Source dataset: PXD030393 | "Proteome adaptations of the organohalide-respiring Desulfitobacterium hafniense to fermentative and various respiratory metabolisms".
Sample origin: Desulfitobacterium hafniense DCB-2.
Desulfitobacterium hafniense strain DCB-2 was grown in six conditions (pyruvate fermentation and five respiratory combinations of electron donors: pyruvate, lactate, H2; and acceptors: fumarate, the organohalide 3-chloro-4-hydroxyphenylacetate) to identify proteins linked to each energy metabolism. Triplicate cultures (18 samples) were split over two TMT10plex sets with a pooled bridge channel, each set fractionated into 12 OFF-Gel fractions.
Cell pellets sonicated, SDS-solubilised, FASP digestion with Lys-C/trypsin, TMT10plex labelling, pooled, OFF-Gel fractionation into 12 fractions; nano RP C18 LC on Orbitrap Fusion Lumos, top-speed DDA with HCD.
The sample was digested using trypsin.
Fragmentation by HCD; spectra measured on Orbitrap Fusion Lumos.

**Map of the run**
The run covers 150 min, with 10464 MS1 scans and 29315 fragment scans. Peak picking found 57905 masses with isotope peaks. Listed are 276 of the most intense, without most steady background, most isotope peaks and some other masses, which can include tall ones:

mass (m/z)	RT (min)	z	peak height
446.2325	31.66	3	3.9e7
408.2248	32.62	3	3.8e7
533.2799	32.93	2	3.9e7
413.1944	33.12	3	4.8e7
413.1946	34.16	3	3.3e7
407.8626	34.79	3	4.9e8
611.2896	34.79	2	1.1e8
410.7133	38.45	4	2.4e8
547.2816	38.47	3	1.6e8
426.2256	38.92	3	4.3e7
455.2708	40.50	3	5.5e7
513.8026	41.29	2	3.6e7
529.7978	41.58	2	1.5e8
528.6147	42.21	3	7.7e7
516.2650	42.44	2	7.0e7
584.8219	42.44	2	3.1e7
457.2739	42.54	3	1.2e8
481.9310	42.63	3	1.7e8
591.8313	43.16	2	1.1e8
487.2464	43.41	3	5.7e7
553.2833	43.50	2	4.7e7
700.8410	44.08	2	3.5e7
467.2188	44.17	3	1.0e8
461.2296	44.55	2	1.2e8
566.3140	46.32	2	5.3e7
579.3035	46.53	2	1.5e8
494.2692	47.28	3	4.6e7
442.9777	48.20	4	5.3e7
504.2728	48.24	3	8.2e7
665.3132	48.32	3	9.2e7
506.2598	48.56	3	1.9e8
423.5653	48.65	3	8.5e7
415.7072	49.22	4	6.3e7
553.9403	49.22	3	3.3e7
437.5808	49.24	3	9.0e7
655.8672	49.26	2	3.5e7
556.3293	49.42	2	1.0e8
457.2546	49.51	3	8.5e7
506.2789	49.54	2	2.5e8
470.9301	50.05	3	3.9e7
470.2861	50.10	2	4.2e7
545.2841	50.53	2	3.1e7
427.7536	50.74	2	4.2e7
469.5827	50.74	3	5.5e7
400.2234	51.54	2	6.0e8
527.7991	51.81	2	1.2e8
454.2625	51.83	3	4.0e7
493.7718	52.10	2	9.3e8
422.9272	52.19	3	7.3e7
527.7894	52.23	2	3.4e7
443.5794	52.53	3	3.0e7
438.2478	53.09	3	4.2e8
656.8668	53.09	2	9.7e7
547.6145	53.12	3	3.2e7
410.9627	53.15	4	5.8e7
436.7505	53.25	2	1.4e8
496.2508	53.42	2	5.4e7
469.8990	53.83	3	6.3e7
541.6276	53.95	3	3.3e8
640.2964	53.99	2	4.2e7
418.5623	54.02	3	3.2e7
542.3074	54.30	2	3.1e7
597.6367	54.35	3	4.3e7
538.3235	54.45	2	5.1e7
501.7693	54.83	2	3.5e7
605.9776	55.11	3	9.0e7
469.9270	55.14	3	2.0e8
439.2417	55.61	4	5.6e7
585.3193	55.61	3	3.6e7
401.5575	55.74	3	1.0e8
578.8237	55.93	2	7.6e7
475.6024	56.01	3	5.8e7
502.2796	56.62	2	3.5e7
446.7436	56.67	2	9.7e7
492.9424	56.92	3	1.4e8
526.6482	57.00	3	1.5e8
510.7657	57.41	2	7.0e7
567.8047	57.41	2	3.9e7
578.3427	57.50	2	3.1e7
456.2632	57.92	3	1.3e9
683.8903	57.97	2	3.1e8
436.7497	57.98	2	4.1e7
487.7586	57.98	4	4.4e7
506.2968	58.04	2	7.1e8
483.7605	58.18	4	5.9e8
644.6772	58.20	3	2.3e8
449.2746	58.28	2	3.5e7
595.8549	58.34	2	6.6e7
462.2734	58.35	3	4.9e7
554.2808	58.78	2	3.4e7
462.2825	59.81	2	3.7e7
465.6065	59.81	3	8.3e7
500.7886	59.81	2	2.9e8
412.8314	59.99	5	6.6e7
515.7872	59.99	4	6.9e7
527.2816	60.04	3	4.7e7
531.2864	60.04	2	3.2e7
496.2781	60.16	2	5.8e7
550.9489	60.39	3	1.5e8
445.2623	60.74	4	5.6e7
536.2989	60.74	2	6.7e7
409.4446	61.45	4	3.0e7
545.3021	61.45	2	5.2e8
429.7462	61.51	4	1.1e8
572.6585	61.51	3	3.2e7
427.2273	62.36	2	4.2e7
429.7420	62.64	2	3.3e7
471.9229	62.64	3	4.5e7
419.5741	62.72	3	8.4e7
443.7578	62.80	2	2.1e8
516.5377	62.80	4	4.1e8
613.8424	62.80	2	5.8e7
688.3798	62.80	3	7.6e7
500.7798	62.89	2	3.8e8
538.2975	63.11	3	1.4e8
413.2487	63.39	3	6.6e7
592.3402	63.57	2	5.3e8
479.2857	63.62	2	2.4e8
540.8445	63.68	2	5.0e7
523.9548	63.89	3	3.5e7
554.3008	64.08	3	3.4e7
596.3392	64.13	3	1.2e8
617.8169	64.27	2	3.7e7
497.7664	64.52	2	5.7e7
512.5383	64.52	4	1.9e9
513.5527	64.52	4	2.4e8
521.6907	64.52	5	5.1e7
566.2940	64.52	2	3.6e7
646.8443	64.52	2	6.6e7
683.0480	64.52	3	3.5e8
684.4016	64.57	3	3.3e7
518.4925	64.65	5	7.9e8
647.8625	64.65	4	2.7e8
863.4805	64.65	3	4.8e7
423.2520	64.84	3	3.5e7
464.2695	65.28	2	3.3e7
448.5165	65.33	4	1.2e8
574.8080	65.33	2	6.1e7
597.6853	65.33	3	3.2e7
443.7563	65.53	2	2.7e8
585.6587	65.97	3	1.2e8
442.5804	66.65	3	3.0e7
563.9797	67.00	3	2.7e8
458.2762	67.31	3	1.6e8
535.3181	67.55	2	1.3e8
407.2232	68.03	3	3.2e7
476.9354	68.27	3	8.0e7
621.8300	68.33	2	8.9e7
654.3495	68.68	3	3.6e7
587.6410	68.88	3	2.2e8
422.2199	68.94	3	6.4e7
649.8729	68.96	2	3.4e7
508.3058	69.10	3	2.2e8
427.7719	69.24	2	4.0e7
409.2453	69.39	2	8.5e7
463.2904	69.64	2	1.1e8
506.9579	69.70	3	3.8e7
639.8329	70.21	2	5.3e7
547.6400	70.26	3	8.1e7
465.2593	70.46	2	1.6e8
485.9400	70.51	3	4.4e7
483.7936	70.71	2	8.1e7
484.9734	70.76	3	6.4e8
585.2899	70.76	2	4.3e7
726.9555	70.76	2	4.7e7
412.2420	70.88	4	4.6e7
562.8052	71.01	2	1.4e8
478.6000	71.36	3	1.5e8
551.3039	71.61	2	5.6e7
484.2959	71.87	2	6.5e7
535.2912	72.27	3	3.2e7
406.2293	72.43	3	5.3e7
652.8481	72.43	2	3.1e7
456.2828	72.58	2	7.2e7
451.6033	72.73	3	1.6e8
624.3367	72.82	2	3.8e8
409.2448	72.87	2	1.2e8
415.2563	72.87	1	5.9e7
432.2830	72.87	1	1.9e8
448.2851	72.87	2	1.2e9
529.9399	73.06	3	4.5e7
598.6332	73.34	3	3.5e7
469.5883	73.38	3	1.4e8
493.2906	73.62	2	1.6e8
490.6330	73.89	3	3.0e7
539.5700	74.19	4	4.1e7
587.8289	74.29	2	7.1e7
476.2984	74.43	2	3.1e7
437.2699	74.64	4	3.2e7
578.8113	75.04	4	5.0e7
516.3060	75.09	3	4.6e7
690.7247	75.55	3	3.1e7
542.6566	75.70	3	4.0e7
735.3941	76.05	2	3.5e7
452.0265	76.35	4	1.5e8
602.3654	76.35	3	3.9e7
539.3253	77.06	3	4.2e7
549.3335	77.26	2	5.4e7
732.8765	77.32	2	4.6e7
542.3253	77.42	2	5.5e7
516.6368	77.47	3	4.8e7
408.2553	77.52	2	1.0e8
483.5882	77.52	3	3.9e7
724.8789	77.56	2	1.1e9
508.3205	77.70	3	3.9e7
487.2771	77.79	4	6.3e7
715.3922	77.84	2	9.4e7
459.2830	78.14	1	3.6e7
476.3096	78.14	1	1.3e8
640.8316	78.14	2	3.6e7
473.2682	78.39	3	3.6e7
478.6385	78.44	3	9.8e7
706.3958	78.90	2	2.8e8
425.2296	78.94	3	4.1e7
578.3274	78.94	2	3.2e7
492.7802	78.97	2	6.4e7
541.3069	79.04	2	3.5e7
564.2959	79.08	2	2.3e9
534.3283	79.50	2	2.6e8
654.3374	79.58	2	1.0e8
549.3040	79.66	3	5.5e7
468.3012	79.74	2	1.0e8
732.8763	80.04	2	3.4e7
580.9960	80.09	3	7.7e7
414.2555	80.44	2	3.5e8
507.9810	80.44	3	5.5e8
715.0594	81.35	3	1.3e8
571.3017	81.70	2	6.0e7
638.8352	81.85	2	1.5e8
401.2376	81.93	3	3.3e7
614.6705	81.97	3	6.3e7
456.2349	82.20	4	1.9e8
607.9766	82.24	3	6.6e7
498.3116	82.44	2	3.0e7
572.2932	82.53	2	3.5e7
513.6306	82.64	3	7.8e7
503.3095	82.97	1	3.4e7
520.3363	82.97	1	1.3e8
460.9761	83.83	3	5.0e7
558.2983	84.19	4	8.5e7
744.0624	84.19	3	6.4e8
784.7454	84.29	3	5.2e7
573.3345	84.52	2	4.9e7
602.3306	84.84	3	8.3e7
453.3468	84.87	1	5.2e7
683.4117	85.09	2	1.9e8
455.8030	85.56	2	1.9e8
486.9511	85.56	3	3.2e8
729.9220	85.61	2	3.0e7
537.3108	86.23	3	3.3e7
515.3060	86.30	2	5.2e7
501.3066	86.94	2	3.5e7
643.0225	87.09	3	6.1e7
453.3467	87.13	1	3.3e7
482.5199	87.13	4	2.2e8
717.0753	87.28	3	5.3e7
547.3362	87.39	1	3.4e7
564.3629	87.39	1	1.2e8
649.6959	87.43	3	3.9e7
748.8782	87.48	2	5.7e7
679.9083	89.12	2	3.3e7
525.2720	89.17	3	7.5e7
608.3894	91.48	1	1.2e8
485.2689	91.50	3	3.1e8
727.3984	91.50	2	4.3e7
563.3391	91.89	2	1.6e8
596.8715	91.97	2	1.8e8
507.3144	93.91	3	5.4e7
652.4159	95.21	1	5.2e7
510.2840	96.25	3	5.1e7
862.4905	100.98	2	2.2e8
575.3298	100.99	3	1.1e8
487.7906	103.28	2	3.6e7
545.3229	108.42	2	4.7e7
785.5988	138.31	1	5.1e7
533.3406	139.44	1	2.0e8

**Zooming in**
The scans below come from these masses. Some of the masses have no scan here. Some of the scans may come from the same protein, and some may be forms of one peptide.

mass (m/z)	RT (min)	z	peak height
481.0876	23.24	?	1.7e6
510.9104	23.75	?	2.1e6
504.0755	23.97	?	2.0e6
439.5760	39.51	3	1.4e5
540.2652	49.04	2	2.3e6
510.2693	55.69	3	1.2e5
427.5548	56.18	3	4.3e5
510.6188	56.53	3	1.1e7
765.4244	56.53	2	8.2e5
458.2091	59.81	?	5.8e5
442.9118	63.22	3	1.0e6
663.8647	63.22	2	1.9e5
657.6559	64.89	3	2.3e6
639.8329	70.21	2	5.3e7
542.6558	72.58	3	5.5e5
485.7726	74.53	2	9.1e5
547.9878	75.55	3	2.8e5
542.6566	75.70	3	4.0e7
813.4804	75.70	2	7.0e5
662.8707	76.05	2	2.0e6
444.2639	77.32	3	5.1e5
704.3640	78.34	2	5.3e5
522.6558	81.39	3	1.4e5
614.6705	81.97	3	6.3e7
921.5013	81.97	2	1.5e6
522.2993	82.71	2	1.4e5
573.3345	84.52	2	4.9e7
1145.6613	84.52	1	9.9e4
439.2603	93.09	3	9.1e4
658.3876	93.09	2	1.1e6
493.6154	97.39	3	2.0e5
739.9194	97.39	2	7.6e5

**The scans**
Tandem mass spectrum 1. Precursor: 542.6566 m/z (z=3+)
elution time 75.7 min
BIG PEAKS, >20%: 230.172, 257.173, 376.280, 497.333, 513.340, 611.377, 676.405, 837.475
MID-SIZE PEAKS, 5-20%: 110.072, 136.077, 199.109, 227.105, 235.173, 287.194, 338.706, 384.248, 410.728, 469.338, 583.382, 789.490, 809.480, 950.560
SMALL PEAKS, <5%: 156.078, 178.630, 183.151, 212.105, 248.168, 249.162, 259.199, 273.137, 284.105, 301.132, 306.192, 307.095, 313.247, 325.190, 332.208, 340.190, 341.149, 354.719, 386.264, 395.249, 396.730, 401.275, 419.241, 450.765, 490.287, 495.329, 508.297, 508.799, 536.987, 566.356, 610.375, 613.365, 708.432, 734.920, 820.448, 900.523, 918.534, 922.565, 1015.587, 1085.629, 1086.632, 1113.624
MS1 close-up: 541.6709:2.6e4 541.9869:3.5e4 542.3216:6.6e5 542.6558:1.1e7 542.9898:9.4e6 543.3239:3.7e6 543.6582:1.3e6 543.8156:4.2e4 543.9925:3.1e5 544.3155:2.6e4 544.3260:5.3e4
Putative IDs:
- (tmt)-GPINPELYHK(tmt), 0.99
What each peak is:
m/z 376.280: y1+
m/z 513.340: y2+
m/z 257.173: y2++
m/z 676.405: y3+
m/z 338.706: y3++
m/z 789.490: y4+
m/z 395.249: y4++
m/z 918.534: y5+
m/z 1015.587: y6+
m/z 508.297: y6++
m/z 287.194: b1+
m/z 384.248: b2+
m/z 497.333: b3+
m/z 611.377: b4+
m/z 708.432: b5+
m/z 837.475: b6+
m/z 950.560: b7+
m/z 1113.624: b8+
m/z 495.329: y2-H2O+
m/z 900.523: y5-H2O+
m/z 450.765: y5-H2O++
m/z 820.448: b6-NH3+
m/z 259.199: a1+
m/z 469.338: a3+
m/z 583.382: a4+
m/z 809.480: a6+
m/z 922.565: a7+
m/z 1085.629: a8+
m/z 536.987: precursor-NH3+++
m/z 199.109: PE-CO internal
m/z 212.105: NP internal
m/z 227.105: PE internal
m/z 273.137: YH-CO internal
m/z 301.132: YH internal
m/z 325.190: PIN internal
m/z 340.190: PEL internal
m/z 341.149: NPE internal
m/z 110.072: imm. H
m/z 136.077: imm. Y
m/z 230.172: cleaved tag
m/z 508.799: y6++ 13C
m/z 1086.632: a8+ 13C

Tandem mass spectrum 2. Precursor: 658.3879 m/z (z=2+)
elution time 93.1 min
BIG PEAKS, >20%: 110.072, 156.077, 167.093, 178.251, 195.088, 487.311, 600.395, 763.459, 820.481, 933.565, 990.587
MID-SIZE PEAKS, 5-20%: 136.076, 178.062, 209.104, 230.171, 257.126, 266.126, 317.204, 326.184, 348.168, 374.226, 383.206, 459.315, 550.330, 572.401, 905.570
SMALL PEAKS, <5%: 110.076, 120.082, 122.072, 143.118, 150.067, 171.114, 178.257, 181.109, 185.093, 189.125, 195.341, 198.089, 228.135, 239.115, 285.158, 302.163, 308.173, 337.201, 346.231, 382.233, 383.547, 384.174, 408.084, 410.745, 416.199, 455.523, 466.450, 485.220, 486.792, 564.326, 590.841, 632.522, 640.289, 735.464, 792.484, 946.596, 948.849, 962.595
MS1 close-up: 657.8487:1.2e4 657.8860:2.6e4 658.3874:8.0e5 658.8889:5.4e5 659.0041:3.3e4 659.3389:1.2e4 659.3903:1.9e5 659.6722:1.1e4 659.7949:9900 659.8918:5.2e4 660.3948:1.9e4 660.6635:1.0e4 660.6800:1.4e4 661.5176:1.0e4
Putative IDs:
- (tmt)-SGLIYGIGHAV, 0.99
What each peak is:
m/z 189.125: y2+
m/z 326.184: y3+
m/z 383.206: y4+
m/z 317.204: b1+
m/z 374.226: b2+
m/z 487.311: b3+
m/z 600.395: b4+
m/z 763.459: b5+
m/z 820.481: b6+
m/z 933.565: b7+
m/z 990.587: b8+
m/z 564.326: b9++
m/z 171.114: y2-H2O+
m/z 308.173: y3-H2O+
m/z 590.841: b10-H2O++
m/z 346.231: a2+
m/z 459.315: a3+
m/z 572.401: a4+
m/z 735.464: a5+
m/z 792.484: a6+
m/z 905.570: a7+
m/z 962.595: a8+
m/z 167.093: GH-CO internal
m/z 181.109: HA-CO internal
m/z 195.088: GH internal
m/z 209.104: HA internal
m/z 228.135: GIG internal
m/z 266.126: GHA internal
m/z 110.072: imm. H
m/z 136.076: imm. Y
m/z 230.171: cleaved tag

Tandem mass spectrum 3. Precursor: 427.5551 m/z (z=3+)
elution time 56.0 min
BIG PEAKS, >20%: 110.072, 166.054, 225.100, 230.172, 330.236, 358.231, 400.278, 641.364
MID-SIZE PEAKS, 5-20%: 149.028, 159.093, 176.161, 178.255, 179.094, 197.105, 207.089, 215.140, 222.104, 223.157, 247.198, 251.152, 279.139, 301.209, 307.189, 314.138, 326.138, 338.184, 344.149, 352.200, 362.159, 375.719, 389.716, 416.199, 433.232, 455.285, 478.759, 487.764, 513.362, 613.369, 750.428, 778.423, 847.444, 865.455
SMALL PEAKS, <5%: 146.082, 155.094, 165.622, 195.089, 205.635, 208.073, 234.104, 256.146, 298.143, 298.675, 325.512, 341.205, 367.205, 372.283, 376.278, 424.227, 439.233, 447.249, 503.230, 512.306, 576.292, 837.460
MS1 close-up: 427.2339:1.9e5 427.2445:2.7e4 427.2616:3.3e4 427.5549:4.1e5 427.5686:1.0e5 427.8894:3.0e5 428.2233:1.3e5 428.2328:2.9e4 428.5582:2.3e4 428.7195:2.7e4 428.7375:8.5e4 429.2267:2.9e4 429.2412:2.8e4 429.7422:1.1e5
Putative IDs:
- (tmt)-QPWHSHIM(ox), 0.99
What each peak is:
m/z 166.054: y1+
m/z 279.139: y2+
m/z 416.199: y3+
m/z 503.230: y4+
m/z 358.231: b1+
m/z 455.285: b2+
m/z 641.364: b3+
m/z 778.423: b4+
m/z 389.716: b4++
m/z 865.455: b5+
m/z 433.232: b5++
m/z 215.140: y2-CH4SO+
m/z 352.200: y3-CH4SO+
m/z 439.233: y4-CH4SO+
m/z 576.292: y5-CH4SO+
m/z 847.444: b5-H2O+
m/z 424.227: b5-H2O++
m/z 330.236: a1+
m/z 613.369: a3+
m/z 750.428: a4+
m/z 837.460: a5+
m/z 197.105: HS-CO internal
m/z 207.089: HS-H2O internal
m/z 223.157: HI-CO internal
m/z 225.100: HS internal
m/z 251.152: HI internal
m/z 338.184: SHI internal
m/z 344.149: HSH-H2O internal
m/z 362.159: HSH internal
m/z 110.072: imm. H
m/z 159.093: imm. W
m/z 230.172: cleaved tag

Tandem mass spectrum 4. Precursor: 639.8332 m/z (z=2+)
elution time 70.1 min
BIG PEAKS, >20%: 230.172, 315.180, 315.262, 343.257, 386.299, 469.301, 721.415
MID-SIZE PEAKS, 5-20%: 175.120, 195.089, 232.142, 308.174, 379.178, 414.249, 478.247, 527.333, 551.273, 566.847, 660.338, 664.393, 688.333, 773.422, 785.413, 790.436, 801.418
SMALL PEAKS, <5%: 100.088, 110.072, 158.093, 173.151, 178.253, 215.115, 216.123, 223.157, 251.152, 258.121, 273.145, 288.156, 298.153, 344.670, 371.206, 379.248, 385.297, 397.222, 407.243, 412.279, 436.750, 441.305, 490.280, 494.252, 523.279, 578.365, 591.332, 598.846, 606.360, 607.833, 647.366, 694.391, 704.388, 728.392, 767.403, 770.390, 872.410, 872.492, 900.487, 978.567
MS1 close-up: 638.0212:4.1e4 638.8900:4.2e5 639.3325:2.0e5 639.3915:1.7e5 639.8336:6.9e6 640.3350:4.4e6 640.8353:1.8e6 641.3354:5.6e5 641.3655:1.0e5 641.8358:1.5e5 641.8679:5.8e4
Putative IDs:
- (tmt)-IC(triox)GHLVM(ox)GR, 0.90
What each peak is:
m/z 175.120: y1+
m/z 232.142: y2+
m/z 379.178: y3+
m/z 478.247: y4+
m/z 591.332: y5+
m/z 728.392: y6+
m/z 785.413: y7+
m/z 343.257: b1+
m/z 494.252: b2+
m/z 551.273: b3+
m/z 688.333: b4+
m/z 344.670: b4++
m/z 801.418: b5+
m/z 900.487: b6+
m/z 158.093: y1-NH3+
m/z 215.115: y2-NH3+
m/z 315.180: y3-CH4SO+
m/z 414.249: y4-CH4SO+
m/z 527.333: y5-CH4SO+
m/z 664.393: y6-CH4SO+
m/z 721.415: y7-CH4SO+
m/z 872.410: y8-CH4SO+
m/z 315.262: a1+
m/z 523.279: a3+
m/z 660.338: a4+
m/z 773.422: a5+
m/z 872.492: a6+
m/z 607.833: precursor-CH4SO++
m/z 308.174: GHL internal
m/z 407.243: GHLV internal
m/z 110.072: imm. H
m/z 230.172: cleaved tag

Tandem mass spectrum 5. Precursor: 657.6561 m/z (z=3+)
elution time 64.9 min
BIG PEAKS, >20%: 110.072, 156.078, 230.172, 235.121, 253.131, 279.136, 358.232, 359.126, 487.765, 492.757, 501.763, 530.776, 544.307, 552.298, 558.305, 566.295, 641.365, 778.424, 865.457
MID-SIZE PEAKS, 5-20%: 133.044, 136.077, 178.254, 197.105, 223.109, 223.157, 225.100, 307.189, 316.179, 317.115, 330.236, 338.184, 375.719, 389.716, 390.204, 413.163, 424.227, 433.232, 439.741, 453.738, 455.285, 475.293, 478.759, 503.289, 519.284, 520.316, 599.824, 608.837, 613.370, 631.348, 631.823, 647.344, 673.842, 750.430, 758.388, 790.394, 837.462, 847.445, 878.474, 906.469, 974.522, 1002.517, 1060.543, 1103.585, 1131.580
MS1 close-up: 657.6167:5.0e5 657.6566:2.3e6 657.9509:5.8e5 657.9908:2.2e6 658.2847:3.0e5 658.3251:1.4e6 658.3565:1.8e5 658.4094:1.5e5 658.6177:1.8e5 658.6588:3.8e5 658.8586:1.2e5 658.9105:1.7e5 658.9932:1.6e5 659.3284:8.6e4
Relative to scan 3, the neutral mass is about 690.30 Da heavier. Recurring here: scan 3's b1+, b2+, b3+, b4+, b4++, b5+ and b5++.
Putative IDs:
- (tmt)-QPWHSHIM(ox)TTNNPY, 0.99
What each peak is:
m/z 279.136: y2+
m/z 358.232: b1+
m/z 455.285: b2+
m/z 641.365: b3+
m/z 778.424: b4+
m/z 389.716: b4++
m/z 865.457: b5+
m/z 433.232: b5++
m/z 1002.517: b6+
m/z 501.763: b6++
m/z 558.305: b7++
m/z 631.823: b8++
m/z 847.445: b5-H2O+
m/z 424.227: b5-H2O++
m/z 492.757: b6-H2O++
m/z 330.236: a1+
m/z 613.370: a3+
m/z 750.430: a4+
m/z 837.462: a5+
m/z 974.522: a6+
m/z 197.105: HS-CO internal
m/z 225.100: HS internal
m/z 338.184: SHI internal
m/z 110.072: imm. H
m/z 136.077: imm. Y
m/z 230.172: cleaved tag

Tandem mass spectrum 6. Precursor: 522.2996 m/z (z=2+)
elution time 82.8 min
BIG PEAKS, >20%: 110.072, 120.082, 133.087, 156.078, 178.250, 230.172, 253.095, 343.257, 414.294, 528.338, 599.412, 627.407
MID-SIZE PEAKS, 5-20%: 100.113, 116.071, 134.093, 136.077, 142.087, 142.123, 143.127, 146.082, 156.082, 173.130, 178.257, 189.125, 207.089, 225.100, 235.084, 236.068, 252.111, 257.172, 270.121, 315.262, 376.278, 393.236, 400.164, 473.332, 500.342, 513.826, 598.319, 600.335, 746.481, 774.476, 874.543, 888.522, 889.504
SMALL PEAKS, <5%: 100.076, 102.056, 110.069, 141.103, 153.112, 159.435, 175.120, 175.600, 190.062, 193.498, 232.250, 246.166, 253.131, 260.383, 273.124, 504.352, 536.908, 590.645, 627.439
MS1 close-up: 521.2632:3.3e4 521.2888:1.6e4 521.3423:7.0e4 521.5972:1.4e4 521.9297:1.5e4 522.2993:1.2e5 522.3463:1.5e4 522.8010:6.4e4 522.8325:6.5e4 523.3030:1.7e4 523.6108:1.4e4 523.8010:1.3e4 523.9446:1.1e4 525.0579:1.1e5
Putative IDs:
- (tmt)-IANVFNH, 0.98
What each peak is:
m/z 156.078: y1+
m/z 270.121: y2+
m/z 343.257: b1+
m/z 414.294: b2+
m/z 528.338: b3+
m/z 627.407: b4+
m/z 774.476: b5+
m/z 888.522: b6+
m/z 252.111: y2-H2O+
m/z 253.095: y2-NH3+
m/z 400.164: y3-NH3+
m/z 315.262: a1+
m/z 500.342: a3+
m/z 599.412: a4+
m/z 746.481: a5+
m/z 110.072: imm. H
m/z 120.082: imm. F
m/z 230.172: cleaved tag

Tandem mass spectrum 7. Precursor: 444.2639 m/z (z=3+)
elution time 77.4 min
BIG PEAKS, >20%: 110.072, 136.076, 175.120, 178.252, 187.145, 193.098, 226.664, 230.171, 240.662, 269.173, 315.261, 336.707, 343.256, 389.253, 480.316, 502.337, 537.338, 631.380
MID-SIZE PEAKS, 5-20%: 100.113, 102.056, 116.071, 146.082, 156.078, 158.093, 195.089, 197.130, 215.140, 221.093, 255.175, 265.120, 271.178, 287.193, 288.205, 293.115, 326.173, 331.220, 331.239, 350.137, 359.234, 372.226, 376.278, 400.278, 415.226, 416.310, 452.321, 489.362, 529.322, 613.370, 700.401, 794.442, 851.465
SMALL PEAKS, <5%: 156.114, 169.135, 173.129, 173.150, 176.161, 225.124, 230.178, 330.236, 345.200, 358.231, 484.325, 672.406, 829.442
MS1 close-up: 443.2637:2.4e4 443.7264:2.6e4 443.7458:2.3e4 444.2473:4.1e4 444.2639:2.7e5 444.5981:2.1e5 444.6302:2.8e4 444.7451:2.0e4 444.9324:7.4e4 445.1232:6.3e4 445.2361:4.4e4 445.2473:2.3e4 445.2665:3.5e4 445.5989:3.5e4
Putative IDs:
- (tmt)-IHGYELTLR, 0.99
What each peak is:
m/z 175.120: y1+
m/z 288.205: y2+
m/z 389.253: y3+
m/z 502.337: y4+
m/z 631.380: y5+
m/z 794.442: y6+
m/z 851.465: y7+
m/z 343.256: b1+
m/z 480.316: b2+
m/z 240.662: b2++
m/z 537.338: b3+
m/z 269.173: b3++
m/z 700.401: b4+
m/z 829.442: b5+
m/z 415.226: b5++
m/z 158.093: y1-NH3+
m/z 271.178: y2-NH3+
m/z 372.226: y3-NH3+
m/z 484.325: y4-H2O+
m/z 613.370: y5-H2O+
m/z 315.261: a1+
m/z 452.321: a2+
m/z 672.406: a4+
m/z 187.145: LT-CO internal
m/z 193.098: GY-CO internal
m/z 195.089: HG internal
m/z 197.130: LT-H2O internal
m/z 215.140: LT internal
m/z 221.093: GY internal
m/z 265.120: YE-CO internal
m/z 293.115: YE internal
m/z 350.137: GYE internal
m/z 102.056: imm. E
m/z 110.072: imm. H
m/z 136.076: imm. Y
m/z 230.171: cleaved tag

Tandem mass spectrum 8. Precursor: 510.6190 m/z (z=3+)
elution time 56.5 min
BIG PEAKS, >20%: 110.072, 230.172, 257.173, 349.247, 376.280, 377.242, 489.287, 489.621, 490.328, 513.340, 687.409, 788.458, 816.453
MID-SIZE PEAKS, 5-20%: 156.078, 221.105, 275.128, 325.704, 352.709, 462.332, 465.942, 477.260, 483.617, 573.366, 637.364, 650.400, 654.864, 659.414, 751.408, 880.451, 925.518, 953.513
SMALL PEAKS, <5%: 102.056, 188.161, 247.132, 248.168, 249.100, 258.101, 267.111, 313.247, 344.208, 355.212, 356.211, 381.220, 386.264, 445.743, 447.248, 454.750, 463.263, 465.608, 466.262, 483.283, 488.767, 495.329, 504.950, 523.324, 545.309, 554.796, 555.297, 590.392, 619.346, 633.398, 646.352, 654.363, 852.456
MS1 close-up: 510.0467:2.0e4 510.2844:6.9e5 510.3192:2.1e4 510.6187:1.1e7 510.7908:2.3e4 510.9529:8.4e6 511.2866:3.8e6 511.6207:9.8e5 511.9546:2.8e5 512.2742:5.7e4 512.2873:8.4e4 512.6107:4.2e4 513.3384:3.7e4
Putative IDs:
- (tmt)-FLM(ox)NEHHK(tmt), 0.99
What each peak is:
m/z 376.280: y1+
m/z 513.340: y2+
m/z 257.173: y2++
m/z 650.400: y3+
m/z 325.704: y3++
m/z 447.248: y5++
m/z 377.242: b1+
m/z 490.328: b2+
m/z 637.364: b3+
m/z 751.408: b4+
m/z 880.451: b5+
m/z 495.329: y2-H2O+
m/z 381.220: y4-H2O++
m/z 573.366: b3-CH4SO+
m/z 687.409: b4-CH4SO+
m/z 816.453: b5-CH4SO+
m/z 953.513: b6-CH4SO+
m/z 349.247: a1+
m/z 462.332: a2+
m/z 852.456: a5+
m/z 489.287: precursor-CH4SO+++
m/z 247.132: HH-CO internal
m/z 249.100: EH-H2O internal
m/z 267.111: EH internal
m/z 275.128: HH internal
m/z 102.056: imm. E
m/z 110.072: imm. H
m/z 230.172: cleaved tag

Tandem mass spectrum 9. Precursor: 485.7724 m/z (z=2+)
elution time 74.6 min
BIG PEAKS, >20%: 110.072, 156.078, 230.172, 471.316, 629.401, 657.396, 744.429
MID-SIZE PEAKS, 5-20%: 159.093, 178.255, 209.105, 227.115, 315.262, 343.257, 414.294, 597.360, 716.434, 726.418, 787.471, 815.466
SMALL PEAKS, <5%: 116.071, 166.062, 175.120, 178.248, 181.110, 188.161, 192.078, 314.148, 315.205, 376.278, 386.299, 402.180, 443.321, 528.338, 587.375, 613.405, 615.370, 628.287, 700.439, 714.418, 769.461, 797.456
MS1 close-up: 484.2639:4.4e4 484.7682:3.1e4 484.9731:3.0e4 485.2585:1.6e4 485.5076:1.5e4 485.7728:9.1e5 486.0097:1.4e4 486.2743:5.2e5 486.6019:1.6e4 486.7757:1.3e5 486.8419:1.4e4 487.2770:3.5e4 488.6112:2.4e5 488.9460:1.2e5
Putative IDs:
- (tmt)-IAGWSAH, 0.99
What each peak is:
m/z 156.078: y1+
m/z 227.115: y2+
m/z 314.148: y3+
m/z 628.287: y6+
m/z 343.257: b1+
m/z 414.294: b2+
m/z 471.316: b3+
m/z 657.396: b4+
m/z 744.429: b5+
m/z 815.466: b6+
m/z 209.105: y2-H2O+
m/z 726.418: b5-H2O+
m/z 797.456: b6-H2O+
m/z 315.262: a1+
m/z 386.299: a2+
m/z 443.321: a3+
m/z 629.401: a4+
m/z 716.434: a5+
m/z 787.471: a6+
m/z 402.180: AGWS internal
m/z 110.072: imm. H
m/z 159.093: imm. W
m/z 230.172: cleaved tag

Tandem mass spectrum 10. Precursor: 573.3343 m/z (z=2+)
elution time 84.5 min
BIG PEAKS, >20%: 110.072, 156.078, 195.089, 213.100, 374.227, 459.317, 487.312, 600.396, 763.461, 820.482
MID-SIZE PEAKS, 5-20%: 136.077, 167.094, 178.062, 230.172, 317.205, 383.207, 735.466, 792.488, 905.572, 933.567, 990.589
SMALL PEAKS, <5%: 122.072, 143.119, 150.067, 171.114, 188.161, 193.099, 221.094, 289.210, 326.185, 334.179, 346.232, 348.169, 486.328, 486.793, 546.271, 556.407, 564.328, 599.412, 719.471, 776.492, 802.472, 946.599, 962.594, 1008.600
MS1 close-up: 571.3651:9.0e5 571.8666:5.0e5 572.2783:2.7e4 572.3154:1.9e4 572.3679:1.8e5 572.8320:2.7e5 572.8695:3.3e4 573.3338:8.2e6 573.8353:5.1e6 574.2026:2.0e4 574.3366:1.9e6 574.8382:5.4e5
Against scan 2, the neutral mass is about 170.11 Da lighter. Shared peaks include scan 2's b1+, b2+, b3+, b4+, b5+, b6+, b7+ and b8+. Shifted by that mass: that scan's y3+ to 156.078 (y1+ here), y4+ to 213.100 (y2+ here).
Putative IDs:
- (tmt)-SGLIYGIGH, 0.99
What each peak is:
m/z 156.078: y1+
m/z 213.100: y2+
m/z 326.185: y3+
m/z 383.207: y4+
m/z 546.271: y5+
m/z 317.205: b1+
m/z 374.227: b2+
m/z 487.312: b3+
m/z 600.396: b4+
m/z 763.461: b5+
m/z 820.482: b6+
m/z 933.567: b7+
m/z 990.589: b8+
m/z 195.089: y2-H2O+
m/z 802.472: b6-H2O+
m/z 289.210: a1+
m/z 346.232: a2+
m/z 459.317: a3+
m/z 735.466: a5+
m/z 792.488: a6+
m/z 905.572: a7+
m/z 962.594: a8+
m/z 564.328: precursor-H2O++
m/z 143.119: GL-CO internal
m/z 171.114: GL internal
m/z 193.099: YG-CO internal
m/z 221.094: YG internal
m/z 334.179: IYG internal
m/z 110.072: imm. H
m/z 136.077: imm. Y
m/z 230.172: cleaved tag

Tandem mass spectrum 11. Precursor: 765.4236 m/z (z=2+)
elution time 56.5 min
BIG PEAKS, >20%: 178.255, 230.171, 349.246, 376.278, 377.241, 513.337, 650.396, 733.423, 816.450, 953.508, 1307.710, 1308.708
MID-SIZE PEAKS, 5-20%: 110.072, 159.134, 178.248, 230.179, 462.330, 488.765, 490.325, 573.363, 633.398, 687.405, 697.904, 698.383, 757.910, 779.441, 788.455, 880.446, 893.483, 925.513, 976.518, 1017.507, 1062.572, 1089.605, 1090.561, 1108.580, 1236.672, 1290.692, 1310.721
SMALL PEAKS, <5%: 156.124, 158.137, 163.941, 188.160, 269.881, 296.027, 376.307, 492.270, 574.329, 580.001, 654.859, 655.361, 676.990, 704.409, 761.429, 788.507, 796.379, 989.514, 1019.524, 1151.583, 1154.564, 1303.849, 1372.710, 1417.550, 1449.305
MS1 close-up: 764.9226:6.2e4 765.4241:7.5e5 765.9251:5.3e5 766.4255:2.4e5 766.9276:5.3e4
The same neutral mass as scan 8, at another charge and at about the same time. The peaks in common include scan 8's b1+, b2+, b5+, y1+, y2+ and y3+.
Putative IDs:
- (tmt)-FLM(ox)NEHHK(tmt), 0.99
What each peak is:
m/z 376.278: y1+
m/z 513.337: y2+
m/z 650.396: y3+
m/z 779.441: y4+
m/z 893.483: y5+
m/z 377.241: b1+
m/z 490.325: b2+
m/z 880.446: b5+
m/z 1017.507: b6+
m/z 1154.564: b7+
m/z 761.429: y4-H2O+
m/z 976.518: y6-CH4SO+
m/z 1089.605: y7-CH4SO+
m/z 573.363: b3-CH4SO+
m/z 687.405: b4-CH4SO+
m/z 816.450: b5-CH4SO+
m/z 953.508: b6-CH4SO+
m/z 349.246: a1+
m/z 462.330: a2+
m/z 989.514: a6+
m/z 733.423: precursor-CH4SO++
m/z 110.072: imm. H
m/z 230.171: cleaved tag

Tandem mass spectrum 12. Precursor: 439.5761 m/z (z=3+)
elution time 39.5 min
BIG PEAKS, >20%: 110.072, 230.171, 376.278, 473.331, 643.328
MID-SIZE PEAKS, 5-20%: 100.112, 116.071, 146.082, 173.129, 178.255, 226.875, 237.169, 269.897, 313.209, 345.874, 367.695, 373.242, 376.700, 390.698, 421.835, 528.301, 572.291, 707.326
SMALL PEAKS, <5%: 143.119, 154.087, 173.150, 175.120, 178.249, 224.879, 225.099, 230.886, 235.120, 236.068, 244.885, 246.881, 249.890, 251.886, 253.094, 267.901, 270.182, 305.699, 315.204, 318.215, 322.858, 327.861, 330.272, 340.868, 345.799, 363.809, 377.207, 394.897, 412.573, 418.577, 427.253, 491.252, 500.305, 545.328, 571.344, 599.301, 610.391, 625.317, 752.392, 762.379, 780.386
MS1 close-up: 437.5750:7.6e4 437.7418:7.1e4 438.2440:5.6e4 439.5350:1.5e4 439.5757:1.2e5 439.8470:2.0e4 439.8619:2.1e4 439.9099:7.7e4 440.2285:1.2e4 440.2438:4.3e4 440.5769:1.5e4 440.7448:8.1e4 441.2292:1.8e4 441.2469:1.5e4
Putative IDs:
- (tmt)-M(ox)NTDHPK(tmt), 0.95
What each peak is:
m/z 376.278: y1+
m/z 473.331: y2+
m/z 237.169: y2++
m/z 610.391: y3+
m/z 305.699: y3++
m/z 377.207: b1+
m/z 491.252: b2+
m/z 707.326: b4+
m/z 427.253: b2-CH4SO+
m/z 528.301: b3-CH4SO+
m/z 643.328: b4-CH4SO+
m/z 780.386: b5-CH4SO+
m/z 225.099: DH-CO internal
m/z 235.120: HP internal
m/z 253.094: DH internal
m/z 110.072: imm. H
m/z 230.171: cleaved tag

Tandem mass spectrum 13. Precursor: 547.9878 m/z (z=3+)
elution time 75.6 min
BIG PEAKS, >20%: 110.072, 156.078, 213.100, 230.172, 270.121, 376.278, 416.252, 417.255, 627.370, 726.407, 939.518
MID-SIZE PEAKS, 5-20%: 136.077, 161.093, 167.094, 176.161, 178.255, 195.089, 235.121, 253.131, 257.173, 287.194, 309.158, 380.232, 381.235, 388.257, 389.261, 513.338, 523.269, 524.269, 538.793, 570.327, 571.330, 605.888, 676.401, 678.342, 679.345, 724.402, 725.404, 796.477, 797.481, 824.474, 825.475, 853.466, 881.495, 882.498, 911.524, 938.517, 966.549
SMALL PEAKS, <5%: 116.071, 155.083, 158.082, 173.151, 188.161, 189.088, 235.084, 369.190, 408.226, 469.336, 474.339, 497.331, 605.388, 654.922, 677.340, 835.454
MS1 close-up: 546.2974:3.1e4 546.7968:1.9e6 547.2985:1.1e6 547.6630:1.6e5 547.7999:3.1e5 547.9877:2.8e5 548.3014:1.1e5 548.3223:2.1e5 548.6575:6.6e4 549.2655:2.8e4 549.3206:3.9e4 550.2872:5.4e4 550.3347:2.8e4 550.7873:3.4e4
Putative IDs:
- (tmt)-GP(ox)INPELYHK(tmt), 0.45
- (tmt)-GPINP(ox)ELYHK(tmt), 0.10
What each peak is, assuming the first:
m/z 376.278: y1+
m/z 513.338: y2+
m/z 257.173: y2++
m/z 676.401: y3+
m/z 287.194: b1+
m/z 627.370: b4+
m/z 853.466: b6+
m/z 966.549: b7+
m/z 835.454: b6-H2O+
m/z 825.475: a6+
m/z 110.072: imm. H
m/z 136.077: imm. Y
m/z 230.172: cleaved tag

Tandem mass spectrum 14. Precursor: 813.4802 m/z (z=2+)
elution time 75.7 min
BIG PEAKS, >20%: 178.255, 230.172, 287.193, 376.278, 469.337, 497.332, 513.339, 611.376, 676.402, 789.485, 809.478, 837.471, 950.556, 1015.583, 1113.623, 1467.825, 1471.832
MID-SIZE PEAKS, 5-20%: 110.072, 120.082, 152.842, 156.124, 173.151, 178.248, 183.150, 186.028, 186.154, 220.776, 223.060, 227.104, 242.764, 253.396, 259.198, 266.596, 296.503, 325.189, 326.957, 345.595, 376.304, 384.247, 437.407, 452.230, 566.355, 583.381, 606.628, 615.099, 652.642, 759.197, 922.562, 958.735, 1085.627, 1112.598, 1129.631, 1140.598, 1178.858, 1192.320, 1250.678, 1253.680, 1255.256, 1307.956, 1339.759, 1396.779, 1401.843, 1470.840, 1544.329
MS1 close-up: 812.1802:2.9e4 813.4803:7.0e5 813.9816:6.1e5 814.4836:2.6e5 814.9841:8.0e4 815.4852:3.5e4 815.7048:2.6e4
The same neutral mass as scan 1, in a different charge state and at about the same time. Recurring here: scan 1's b6+, b7+, b8+, y1+, y2+, y3+, y4+ and y6+.
Putative IDs:
- (tmt)-GPINPELYHK(tmt), 0.99
What each peak is:
m/z 376.278: y1+
m/z 513.339: y2+
m/z 676.402: y3+
m/z 789.485: y4+
m/z 1015.583: y6+
m/z 1129.631: y7+
m/z 1339.759: y9+
m/z 287.193: b1+
m/z 384.247: b2+
m/z 497.332: b3+
m/z 611.376: b4+
m/z 837.471: b6+
m/z 950.556: b7+
m/z 1113.623: b8+
m/z 1250.678: b9+
m/z 1112.598: y7-NH3+
m/z 259.198: a1+
m/z 469.337: a3+
m/z 583.381: a4+
m/z 809.478: a6+
m/z 922.562: a7+
m/z 1085.627: a8+
m/z 227.104: PE internal
m/z 325.189: PIN internal
m/z 110.072: imm. H
m/z 230.172: cleaved tag

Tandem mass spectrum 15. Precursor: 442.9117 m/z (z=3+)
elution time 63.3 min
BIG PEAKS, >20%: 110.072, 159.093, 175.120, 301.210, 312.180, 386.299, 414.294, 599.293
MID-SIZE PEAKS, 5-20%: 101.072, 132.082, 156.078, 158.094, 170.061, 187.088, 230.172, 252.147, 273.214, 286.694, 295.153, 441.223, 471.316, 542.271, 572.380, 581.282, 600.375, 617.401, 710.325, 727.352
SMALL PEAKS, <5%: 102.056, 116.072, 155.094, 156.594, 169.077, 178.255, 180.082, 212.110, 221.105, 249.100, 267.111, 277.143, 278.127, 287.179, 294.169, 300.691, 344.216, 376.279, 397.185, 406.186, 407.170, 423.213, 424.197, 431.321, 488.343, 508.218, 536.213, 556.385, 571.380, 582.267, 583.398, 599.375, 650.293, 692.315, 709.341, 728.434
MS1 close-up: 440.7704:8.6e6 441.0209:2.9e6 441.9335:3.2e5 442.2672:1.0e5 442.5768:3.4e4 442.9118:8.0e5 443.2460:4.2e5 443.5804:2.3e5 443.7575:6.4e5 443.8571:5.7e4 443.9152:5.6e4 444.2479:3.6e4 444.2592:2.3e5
Putative IDs:
- (tmt)-ALWQGTQ(deam)HR, 0.99
What each peak is:
m/z 175.120: y1+
m/z 312.180: y2+
m/z 156.594: y2++
m/z 441.223: y3+
m/z 542.271: y4+
m/z 599.293: y5+
m/z 727.352: y6+
m/z 301.210: b1+
m/z 414.294: b2+
m/z 600.375: b3+
m/z 728.434: b4+
m/z 158.094: y1-NH3+
m/z 294.169: y2-H2O+
m/z 295.153: y2-NH3+
m/z 423.213: y3-H2O+
m/z 424.197: y3-NH3+
m/z 581.282: y5-H2O+
m/z 582.267: y5-NH3+
m/z 709.341: y6-H2O+
m/z 710.325: y6-NH3+
m/z 273.214: a1+
m/z 386.299: a2+
m/z 572.380: a3+
m/z 267.111: Q(deam)H internal
m/z 101.072: imm. Q
m/z 110.072: imm. H
m/z 159.093: imm. W
m/z 230.172: cleaved tag

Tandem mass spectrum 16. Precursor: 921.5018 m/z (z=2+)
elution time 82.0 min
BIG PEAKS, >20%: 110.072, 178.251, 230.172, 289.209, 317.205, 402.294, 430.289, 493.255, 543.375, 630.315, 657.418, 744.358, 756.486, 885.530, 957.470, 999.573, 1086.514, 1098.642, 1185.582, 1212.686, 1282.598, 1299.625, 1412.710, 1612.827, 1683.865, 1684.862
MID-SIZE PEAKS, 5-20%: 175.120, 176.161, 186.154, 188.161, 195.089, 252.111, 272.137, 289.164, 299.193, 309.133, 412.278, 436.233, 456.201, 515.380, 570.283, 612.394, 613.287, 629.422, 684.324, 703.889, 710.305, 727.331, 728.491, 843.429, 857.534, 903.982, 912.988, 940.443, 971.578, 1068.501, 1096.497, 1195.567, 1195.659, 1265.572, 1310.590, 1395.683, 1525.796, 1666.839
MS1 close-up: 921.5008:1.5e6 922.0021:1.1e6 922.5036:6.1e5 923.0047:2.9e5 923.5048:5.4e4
Putative IDs:
- (tmt)-SILNVENVNHGFGGR, 0.99
What each peak is:
m/z 175.120: y1+
m/z 289.164: y3+
m/z 436.233: y4+
m/z 493.255: y5+
m/z 630.315: y6+
m/z 744.358: y7+
m/z 843.429: y8+
m/z 957.470: y9+
m/z 1086.514: y10+
m/z 1185.582: y11+
m/z 1299.625: y12+
m/z 1412.710: y13+
m/z 1525.796: y14+
m/z 317.205: b1+
m/z 430.289: b2+
m/z 543.375: b3+
m/z 657.418: b4+
m/z 756.486: b5+
m/z 885.530: b6+
m/z 999.573: b7+
m/z 1098.642: b8+
m/z 1212.686: b9+
m/z 703.889: b11++
m/z 272.137: y3-NH3+
m/z 613.287: y6-NH3+
m/z 727.331: y7-NH3+
m/z 940.443: y9-NH3+
m/z 1068.501: y10-H2O+
m/z 1282.598: y12-NH3+
m/z 1395.683: y13-NH3+
m/z 412.278: b2-H2O+
m/z 1195.659: b9-NH3+
m/z 289.209: a1+
m/z 402.294: a2+
m/z 515.380: a3+
m/z 629.422: a4+
m/z 728.491: a5+
m/z 857.534: a6+
m/z 971.578: a7+
m/z 912.988: precursor-NH3++
m/z 195.089: HG internal
m/z 252.111: NH internal
m/z 309.133: NHG internal
m/z 456.201: NHGF internal
m/z 110.072: imm. H
m/z 230.172: cleaved tag

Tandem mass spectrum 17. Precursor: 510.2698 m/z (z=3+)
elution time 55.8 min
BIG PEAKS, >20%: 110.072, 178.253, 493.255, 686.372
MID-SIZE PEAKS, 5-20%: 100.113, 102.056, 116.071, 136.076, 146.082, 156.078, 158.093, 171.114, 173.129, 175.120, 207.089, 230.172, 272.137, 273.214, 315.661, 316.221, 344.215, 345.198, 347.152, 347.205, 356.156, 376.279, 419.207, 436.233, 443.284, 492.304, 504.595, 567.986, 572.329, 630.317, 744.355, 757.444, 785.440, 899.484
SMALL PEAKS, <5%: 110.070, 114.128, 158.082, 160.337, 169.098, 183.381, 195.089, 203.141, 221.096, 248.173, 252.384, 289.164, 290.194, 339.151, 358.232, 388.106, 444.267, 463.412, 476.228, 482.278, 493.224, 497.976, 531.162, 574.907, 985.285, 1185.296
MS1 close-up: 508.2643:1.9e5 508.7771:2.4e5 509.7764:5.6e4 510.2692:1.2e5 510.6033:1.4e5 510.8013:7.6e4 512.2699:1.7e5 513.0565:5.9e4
Against scan 16, this peptide measures about 313.20 Da lighter. The peaks in common include that scan's y1+, y3+, y4+, y5+, y6+ and y7+. Moved by the same mass: that scan's b4+ to 344.215 (b1+ here), b5+ to 443.284 (b2+ here), b6+ to 572.329 (b3+ here), b7+ to 686.372 (b4+ here), b8+ to 785.440 (b5+ here).
Putative IDs:
- (tmt)-NVENVNHGFGGR, 0.99
What each peak is:
m/z 175.120: y1+
m/z 289.164: y3+
m/z 436.233: y4+
m/z 493.255: y5+
m/z 630.317: y6+
m/z 315.661: y6++
m/z 744.355: y7+
m/z 344.215: b1+
m/z 443.284: b2+
m/z 572.329: b3+
m/z 686.372: b4+
m/z 785.440: b5+
m/z 899.484: b6+
m/z 158.093: y1-NH3+
m/z 272.137: y3-NH3+
m/z 419.207: y4-NH3+
m/z 476.228: y5-NH3+
m/z 316.221: a1+
m/z 757.444: a5+
m/z 504.595: precursor-NH3+++
m/z 195.089: HG internal
m/z 102.056: imm. E
m/z 110.072: imm. H
m/z 230.172: cleaved tag

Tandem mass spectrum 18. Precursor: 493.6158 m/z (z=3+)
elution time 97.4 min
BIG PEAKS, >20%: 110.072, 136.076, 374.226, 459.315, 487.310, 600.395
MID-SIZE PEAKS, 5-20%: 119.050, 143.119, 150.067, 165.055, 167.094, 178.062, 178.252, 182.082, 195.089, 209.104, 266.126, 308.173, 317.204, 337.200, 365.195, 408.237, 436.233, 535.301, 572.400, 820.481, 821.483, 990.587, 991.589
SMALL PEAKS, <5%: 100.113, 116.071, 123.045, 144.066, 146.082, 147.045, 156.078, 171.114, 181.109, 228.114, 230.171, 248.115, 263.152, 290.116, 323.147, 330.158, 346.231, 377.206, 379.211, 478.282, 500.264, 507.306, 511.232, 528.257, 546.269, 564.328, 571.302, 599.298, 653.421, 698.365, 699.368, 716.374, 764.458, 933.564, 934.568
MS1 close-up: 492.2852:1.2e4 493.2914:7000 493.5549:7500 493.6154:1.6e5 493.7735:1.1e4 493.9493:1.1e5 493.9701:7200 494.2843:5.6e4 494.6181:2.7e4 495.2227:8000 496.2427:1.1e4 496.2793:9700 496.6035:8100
Relative to scan 2, the neutral mass is about 163.06 Da heavier. Shared peaks include that scan's b1+, b2+, b3+, b4+, b6+, b7+, b8+ and b9++. Moved by the same mass: scan 2's y4+ to 546.269 (y5+ here).
Putative IDs:
- (tmt)-SGLIYGIGHAVY, 0.99
What each peak is:
m/z 182.082: y1+
m/z 546.269: y5+
m/z 716.374: y7+
m/z 317.204: b1+
m/z 374.226: b2+
m/z 487.310: b3+
m/z 600.395: b4+
m/z 820.481: b6+
m/z 933.564: b7+
m/z 990.587: b8+
m/z 564.328: b9++
m/z 346.231: a2+
m/z 459.315: a3+
m/z 572.400: a4+
m/z 143.119: GL-CO internal
m/z 167.094: GH-CO internal
m/z 171.114: GL internal
m/z 181.109: HA-CO internal
m/z 195.089: GH internal
m/z 209.104: HA internal
m/z 266.126: GHA internal
m/z 308.173: IGH internal
m/z 365.195: GIGH internal
m/z 379.211: IGHA internal
m/z 110.072: imm. H
m/z 136.076: imm. Y
m/z 230.171: cleaved tag
m/z 934.568: b7+ 13C

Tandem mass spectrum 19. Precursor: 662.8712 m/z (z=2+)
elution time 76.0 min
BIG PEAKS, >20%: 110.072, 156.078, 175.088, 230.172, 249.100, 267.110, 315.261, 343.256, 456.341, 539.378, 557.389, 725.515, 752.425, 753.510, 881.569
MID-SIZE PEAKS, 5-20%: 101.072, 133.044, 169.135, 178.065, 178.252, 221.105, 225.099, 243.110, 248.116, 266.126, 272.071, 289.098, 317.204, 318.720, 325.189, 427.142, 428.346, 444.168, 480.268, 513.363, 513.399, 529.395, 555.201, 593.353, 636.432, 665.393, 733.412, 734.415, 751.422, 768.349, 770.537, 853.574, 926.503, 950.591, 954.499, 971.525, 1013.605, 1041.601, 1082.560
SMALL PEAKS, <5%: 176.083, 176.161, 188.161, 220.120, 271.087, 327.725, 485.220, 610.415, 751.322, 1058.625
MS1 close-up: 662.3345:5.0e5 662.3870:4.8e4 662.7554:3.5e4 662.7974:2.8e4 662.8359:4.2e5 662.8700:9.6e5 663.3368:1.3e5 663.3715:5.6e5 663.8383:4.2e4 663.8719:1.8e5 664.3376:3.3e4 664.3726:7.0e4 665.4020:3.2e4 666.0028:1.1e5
Putative IDs:
- (tmt)-LITPVQC(cam)QH, 0.99
What each peak is:
m/z 156.078: y1+
m/z 444.168: y3+
m/z 768.349: y6+
m/z 343.256: b1+
m/z 456.341: b2+
m/z 557.389: b3+
m/z 753.510: b5+
m/z 881.569: b6+
m/z 1041.601: b7+
m/z 266.126: y2-H2O+
m/z 267.110: y2-NH3+
m/z 427.142: y3-NH3+
m/z 555.201: y4-NH3+
m/z 751.322: y6-NH3+
m/z 539.378: b3-H2O+
m/z 636.432: b4-H2O+
m/z 315.261: a1+
m/z 428.346: a2+
m/z 529.395: a3+
m/z 725.515: a5+
m/z 853.574: a6+
m/z 1013.605: a7+
m/z 289.098: QC(cam) internal
m/z 325.189: PVQ internal
m/z 485.220: PVQC(cam) internal
m/z 101.072: imm. Q
m/z 110.072: imm. H
m/z 133.044: imm. C(cam)
m/z 230.172: cleaved tag

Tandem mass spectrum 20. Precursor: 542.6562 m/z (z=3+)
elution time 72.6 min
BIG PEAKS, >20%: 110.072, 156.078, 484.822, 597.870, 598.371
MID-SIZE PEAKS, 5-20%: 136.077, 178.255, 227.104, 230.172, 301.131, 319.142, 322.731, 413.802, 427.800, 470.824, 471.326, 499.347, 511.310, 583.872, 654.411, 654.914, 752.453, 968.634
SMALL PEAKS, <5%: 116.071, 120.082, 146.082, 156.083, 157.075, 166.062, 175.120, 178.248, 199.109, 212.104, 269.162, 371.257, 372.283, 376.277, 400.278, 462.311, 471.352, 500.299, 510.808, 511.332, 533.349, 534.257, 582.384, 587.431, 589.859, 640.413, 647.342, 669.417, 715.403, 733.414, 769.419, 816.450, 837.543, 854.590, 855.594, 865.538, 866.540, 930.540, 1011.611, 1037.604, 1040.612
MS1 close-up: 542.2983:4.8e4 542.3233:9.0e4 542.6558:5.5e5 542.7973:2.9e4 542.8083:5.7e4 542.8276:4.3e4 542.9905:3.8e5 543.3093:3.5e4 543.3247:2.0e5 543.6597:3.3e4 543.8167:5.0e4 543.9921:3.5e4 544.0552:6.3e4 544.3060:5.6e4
Putative IDs:
- (tmt)-K(tmt)GPINPELYH, 0.99
What each peak is:
m/z 156.078: y1+
m/z 319.142: y2+
m/z 587.431: b1+
m/z 322.731: b2++
m/z 371.257: b3++
m/z 854.590: b4+
m/z 427.800: b4++
m/z 968.634: b5+
m/z 484.822: b5++
m/z 533.349: b6++
m/z 597.870: b7++
m/z 654.411: b8++
m/z 301.131: y2-H2O+
m/z 199.109: PE-CO internal
m/z 212.104: NP internal
m/z 227.104: PE internal
m/z 110.072: imm. H
m/z 136.077: imm. Y
m/z 230.172: cleaved tag
m/z 598.371: b7++ 13C
m/z 654.914: b8++ 13C

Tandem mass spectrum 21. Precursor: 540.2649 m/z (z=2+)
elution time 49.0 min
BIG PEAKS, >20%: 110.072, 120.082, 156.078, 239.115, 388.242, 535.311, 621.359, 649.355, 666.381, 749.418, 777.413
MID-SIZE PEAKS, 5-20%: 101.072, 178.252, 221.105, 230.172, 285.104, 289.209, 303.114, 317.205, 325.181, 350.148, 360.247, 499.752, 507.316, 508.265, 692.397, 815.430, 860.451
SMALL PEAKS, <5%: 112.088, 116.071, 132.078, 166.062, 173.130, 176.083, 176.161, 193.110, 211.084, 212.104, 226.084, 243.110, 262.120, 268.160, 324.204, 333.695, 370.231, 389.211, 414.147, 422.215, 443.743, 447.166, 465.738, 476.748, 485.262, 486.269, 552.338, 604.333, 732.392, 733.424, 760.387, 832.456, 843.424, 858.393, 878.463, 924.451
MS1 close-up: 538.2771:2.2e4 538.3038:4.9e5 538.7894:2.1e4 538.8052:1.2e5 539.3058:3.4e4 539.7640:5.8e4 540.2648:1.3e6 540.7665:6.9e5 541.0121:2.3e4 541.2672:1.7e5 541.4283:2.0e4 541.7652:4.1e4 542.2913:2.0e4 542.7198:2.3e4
Putative IDs:
- (tmt)-SAFNQM(ox)H, 0.99
What each peak is:
m/z 156.078: y1+
m/z 303.114: y2+
m/z 317.205: b1+
m/z 388.242: b2+
m/z 535.311: b3+
m/z 649.355: b4+
m/z 777.413: b5+
m/z 924.451: b6+
m/z 239.115: y2-CH4SO+
m/z 285.104: y2-H2O+
m/z 414.147: y3-NH3+
m/z 370.231: b2-H2O+
m/z 760.387: b5-NH3+
m/z 860.451: b6-CH4SO+
m/z 289.209: a1+
m/z 360.247: a2+
m/z 507.316: a3+
m/z 621.359: a4+
m/z 749.418: a5+
m/z 508.265: precursor-CH4SO++
m/z 243.110: NQ internal
m/z 262.120: FN internal
m/z 101.072: imm. Q
m/z 110.072: imm. H
m/z 120.082: imm. F
m/z 230.172: cleaved tag

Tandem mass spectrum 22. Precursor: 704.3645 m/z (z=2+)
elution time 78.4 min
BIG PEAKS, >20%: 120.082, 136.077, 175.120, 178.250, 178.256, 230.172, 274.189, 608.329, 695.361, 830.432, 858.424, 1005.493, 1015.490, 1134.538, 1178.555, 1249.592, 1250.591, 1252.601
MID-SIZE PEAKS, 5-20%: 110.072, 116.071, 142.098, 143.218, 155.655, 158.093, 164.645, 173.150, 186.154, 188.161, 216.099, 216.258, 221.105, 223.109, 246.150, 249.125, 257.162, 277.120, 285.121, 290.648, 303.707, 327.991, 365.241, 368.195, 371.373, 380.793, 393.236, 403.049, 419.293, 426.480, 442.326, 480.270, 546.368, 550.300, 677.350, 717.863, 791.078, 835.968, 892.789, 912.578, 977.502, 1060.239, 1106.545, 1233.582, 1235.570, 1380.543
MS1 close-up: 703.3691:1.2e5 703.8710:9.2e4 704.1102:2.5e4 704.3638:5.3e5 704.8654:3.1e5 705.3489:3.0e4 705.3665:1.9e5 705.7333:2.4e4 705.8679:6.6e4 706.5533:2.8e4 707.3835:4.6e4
Putative IDs:
- (tmt)-YSQSYFEVR, 0.99
What each peak is:
m/z 175.120: y1+
m/z 274.189: y2+
m/z 550.300: y4+
m/z 1015.490: y8+
m/z 393.236: b1+
m/z 480.270: b2+
m/z 608.329: b3+
m/z 695.361: b4+
m/z 858.424: b5+
m/z 1005.493: b6+
m/z 1134.538: b7+
m/z 158.093: y1-NH3+
m/z 257.162: y2-NH3+
m/z 677.350: b4-H2O+
m/z 365.241: a1+
m/z 830.432: a5+
m/z 977.502: a6+
m/z 1106.545: a7+
m/z 216.099: SQ internal
m/z 249.125: FE-CO internal
m/z 277.120: FE internal
m/z 120.082: imm. F
m/z 136.077: imm. Y
m/z 230.172: cleaved tag

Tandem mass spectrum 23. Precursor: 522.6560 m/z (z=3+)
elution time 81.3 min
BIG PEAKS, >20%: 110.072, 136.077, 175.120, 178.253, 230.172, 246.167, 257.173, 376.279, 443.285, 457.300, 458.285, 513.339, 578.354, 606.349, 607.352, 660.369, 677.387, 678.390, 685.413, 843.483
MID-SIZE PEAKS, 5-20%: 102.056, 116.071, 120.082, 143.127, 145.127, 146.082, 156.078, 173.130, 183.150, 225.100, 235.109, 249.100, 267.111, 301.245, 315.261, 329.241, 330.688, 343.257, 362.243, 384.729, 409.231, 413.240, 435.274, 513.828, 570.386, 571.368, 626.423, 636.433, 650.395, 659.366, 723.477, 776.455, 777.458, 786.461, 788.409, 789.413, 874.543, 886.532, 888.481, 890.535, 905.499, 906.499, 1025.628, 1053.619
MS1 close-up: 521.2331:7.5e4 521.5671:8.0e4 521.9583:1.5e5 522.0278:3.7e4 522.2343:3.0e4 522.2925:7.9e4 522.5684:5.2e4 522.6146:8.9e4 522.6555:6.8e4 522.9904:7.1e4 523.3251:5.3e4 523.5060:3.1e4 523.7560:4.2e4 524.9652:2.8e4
Putative IDs:
- (tmt)-LNIN(deam)TGPIHK(tmt), 0.80
- (tmt)-LN(deam)INTGPIHK(tmt), 0.15
What each peak is, assuming the first:
m/z 376.279: y1+
m/z 513.339: y2+
m/z 257.173: y2++
m/z 626.423: y3+
m/z 723.477: y4+
m/z 362.243: y4++
m/z 343.257: b1+
m/z 457.300: b2+
m/z 570.386: b3+
m/z 685.413: b4+
m/z 786.461: b5+
m/z 843.483: b6+
m/z 1053.619: b8+
m/z 315.261: a1+
m/z 1025.628: a8+
m/z 110.072: imm. H
m/z 230.172: cleaved tag

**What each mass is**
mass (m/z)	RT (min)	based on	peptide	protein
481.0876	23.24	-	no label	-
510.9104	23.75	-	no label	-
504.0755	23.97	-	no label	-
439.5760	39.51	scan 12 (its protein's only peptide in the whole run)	(tmt)-M(ox)NTDHPK(tmt)	MucB/RseB N-terminal domain-containing protein (B8FZS6) (rests on one peptide)
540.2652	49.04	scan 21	(tmt)-SAFNQM(ox)H	hrcA
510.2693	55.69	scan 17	(tmt)-NVENVNHGFGGR	ABC transporter related (B8G096)
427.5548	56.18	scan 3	(tmt)-QPWHSHIM(ox)	Formate dehydrogenase (B8FP36)
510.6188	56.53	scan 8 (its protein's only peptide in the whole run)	(tmt)-FLM(ox)NEHHK(tmt)	Radical SAM domain protein (B8FUS6) (rests on one peptide)
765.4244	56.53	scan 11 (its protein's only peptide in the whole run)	(tmt)-FLM(ox)NEHHK(tmt)	Radical SAM domain protein (B8FUS6) (rests on one peptide)
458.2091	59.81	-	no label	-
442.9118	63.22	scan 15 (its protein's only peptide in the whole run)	(tmt)-ALWQGTQ(deam)HR	CRISPR-associated protein, CT1132 family (B8FSG4) (rests on one peptide)
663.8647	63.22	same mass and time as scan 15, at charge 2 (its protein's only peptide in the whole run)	(tmt)-ALWQGTQ(deam)HR	CRISPR-associated protein, CT1132 family (B8FSG4) (rests on one peptide)
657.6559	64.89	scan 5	(tmt)-QPWHSHIM(ox)TTNNPY	Formate dehydrogenase (B8FP36)
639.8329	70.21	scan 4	(tmt)-IC(triox)GHLVM(ox)GR	Rubrerythrin (B8FSQ7)
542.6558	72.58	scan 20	(tmt)-K(tmt)GPINPELYH	Citrate synthase (B8FY79)
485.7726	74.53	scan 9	(tmt)-IAGWSAH	Citrate synthase (B8FY79)
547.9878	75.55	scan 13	(tmt)-GP(ox)INPELYHK(tmt) (only a guess)	Citrate synthase (B8FY79), if the peptide is right
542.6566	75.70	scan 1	(tmt)-GPINPELYHK(tmt)	Citrate synthase (B8FY79)
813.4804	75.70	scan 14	(tmt)-GPINPELYHK(tmt)	Citrate synthase (B8FY79)
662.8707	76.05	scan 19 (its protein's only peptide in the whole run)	(tmt)-LITPVQC(cam)QH	4Fe-4S ferredoxin iron-sulfur binding domain protein (B8FP37) (rests on one peptide)
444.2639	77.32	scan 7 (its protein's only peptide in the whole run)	(tmt)-IHGYELTLR	Ferrous iron transport protein B (B8G0U1) (rests on one peptide)
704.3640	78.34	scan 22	(tmt)-YSQSYFEVR	Rubrerythrin (B8FSQ7)
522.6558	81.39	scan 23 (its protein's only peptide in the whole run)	(tmt)-LNIN(deam)TGPIHK(tmt) (site uncertain)	DUF1232 domain-containing protein (B8FX44) (rests on one peptide)
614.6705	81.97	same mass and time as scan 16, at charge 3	(tmt)-SILNVENVNHGFGGR	ABC transporter related (B8G096)
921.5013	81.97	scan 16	(tmt)-SILNVENVNHGFGGR	ABC transporter related (B8G096)
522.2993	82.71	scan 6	(tmt)-IANVFNH	hrcA
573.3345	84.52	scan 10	(tmt)-SGLIYGIGH	Citrate synthase (B8FY79)
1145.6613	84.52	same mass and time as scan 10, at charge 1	(tmt)-SGLIYGIGH	Citrate synthase (B8FY79)
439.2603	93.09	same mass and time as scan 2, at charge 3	(tmt)-SGLIYGIGHAV	Citrate synthase (B8FY79)
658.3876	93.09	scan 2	(tmt)-SGLIYGIGHAV	Citrate synthase (B8FY79)
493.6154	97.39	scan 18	(tmt)-SGLIYGIGHAVY	Citrate synthase (B8FY79)
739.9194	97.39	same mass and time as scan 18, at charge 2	(tmt)-SGLIYGIGHAVY	Citrate synthase (B8FY79)

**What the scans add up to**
- Scans 1, 2, 9, 10, 14, 18 and 20: 6 peptides of Citrate synthase (Dhaf_0903, B8FY79). These scans cover residues 24-34, 325-336 and 418-424 of its 455 residues. Scan 13 may belong here too.
- Scans 3 and 5: 2 peptides of Formate dehydrogenase (Dhaf_1509, B8FP36). These scans cover residues 612-625 of its 732 residues.
- Scans 4 and 22: 2 peptides of Rubrerythrin (Dhaf_2235, B8FSQ7). These scans cover residues 361-369 and 380-388 of its 392 residues.
- Scans 6 and 21: 2 peptides of Heat-inducible transcription repressor HrcA (hrcA, B8FUN6). These scans cover residues 133-139 and 178-184 of its 345 residues.
- Scans 16 and 17: 2 peptides of ABC transporter related (Dhaf_3134, B8G096). These scans cover residues 2-16 of its 518 residues.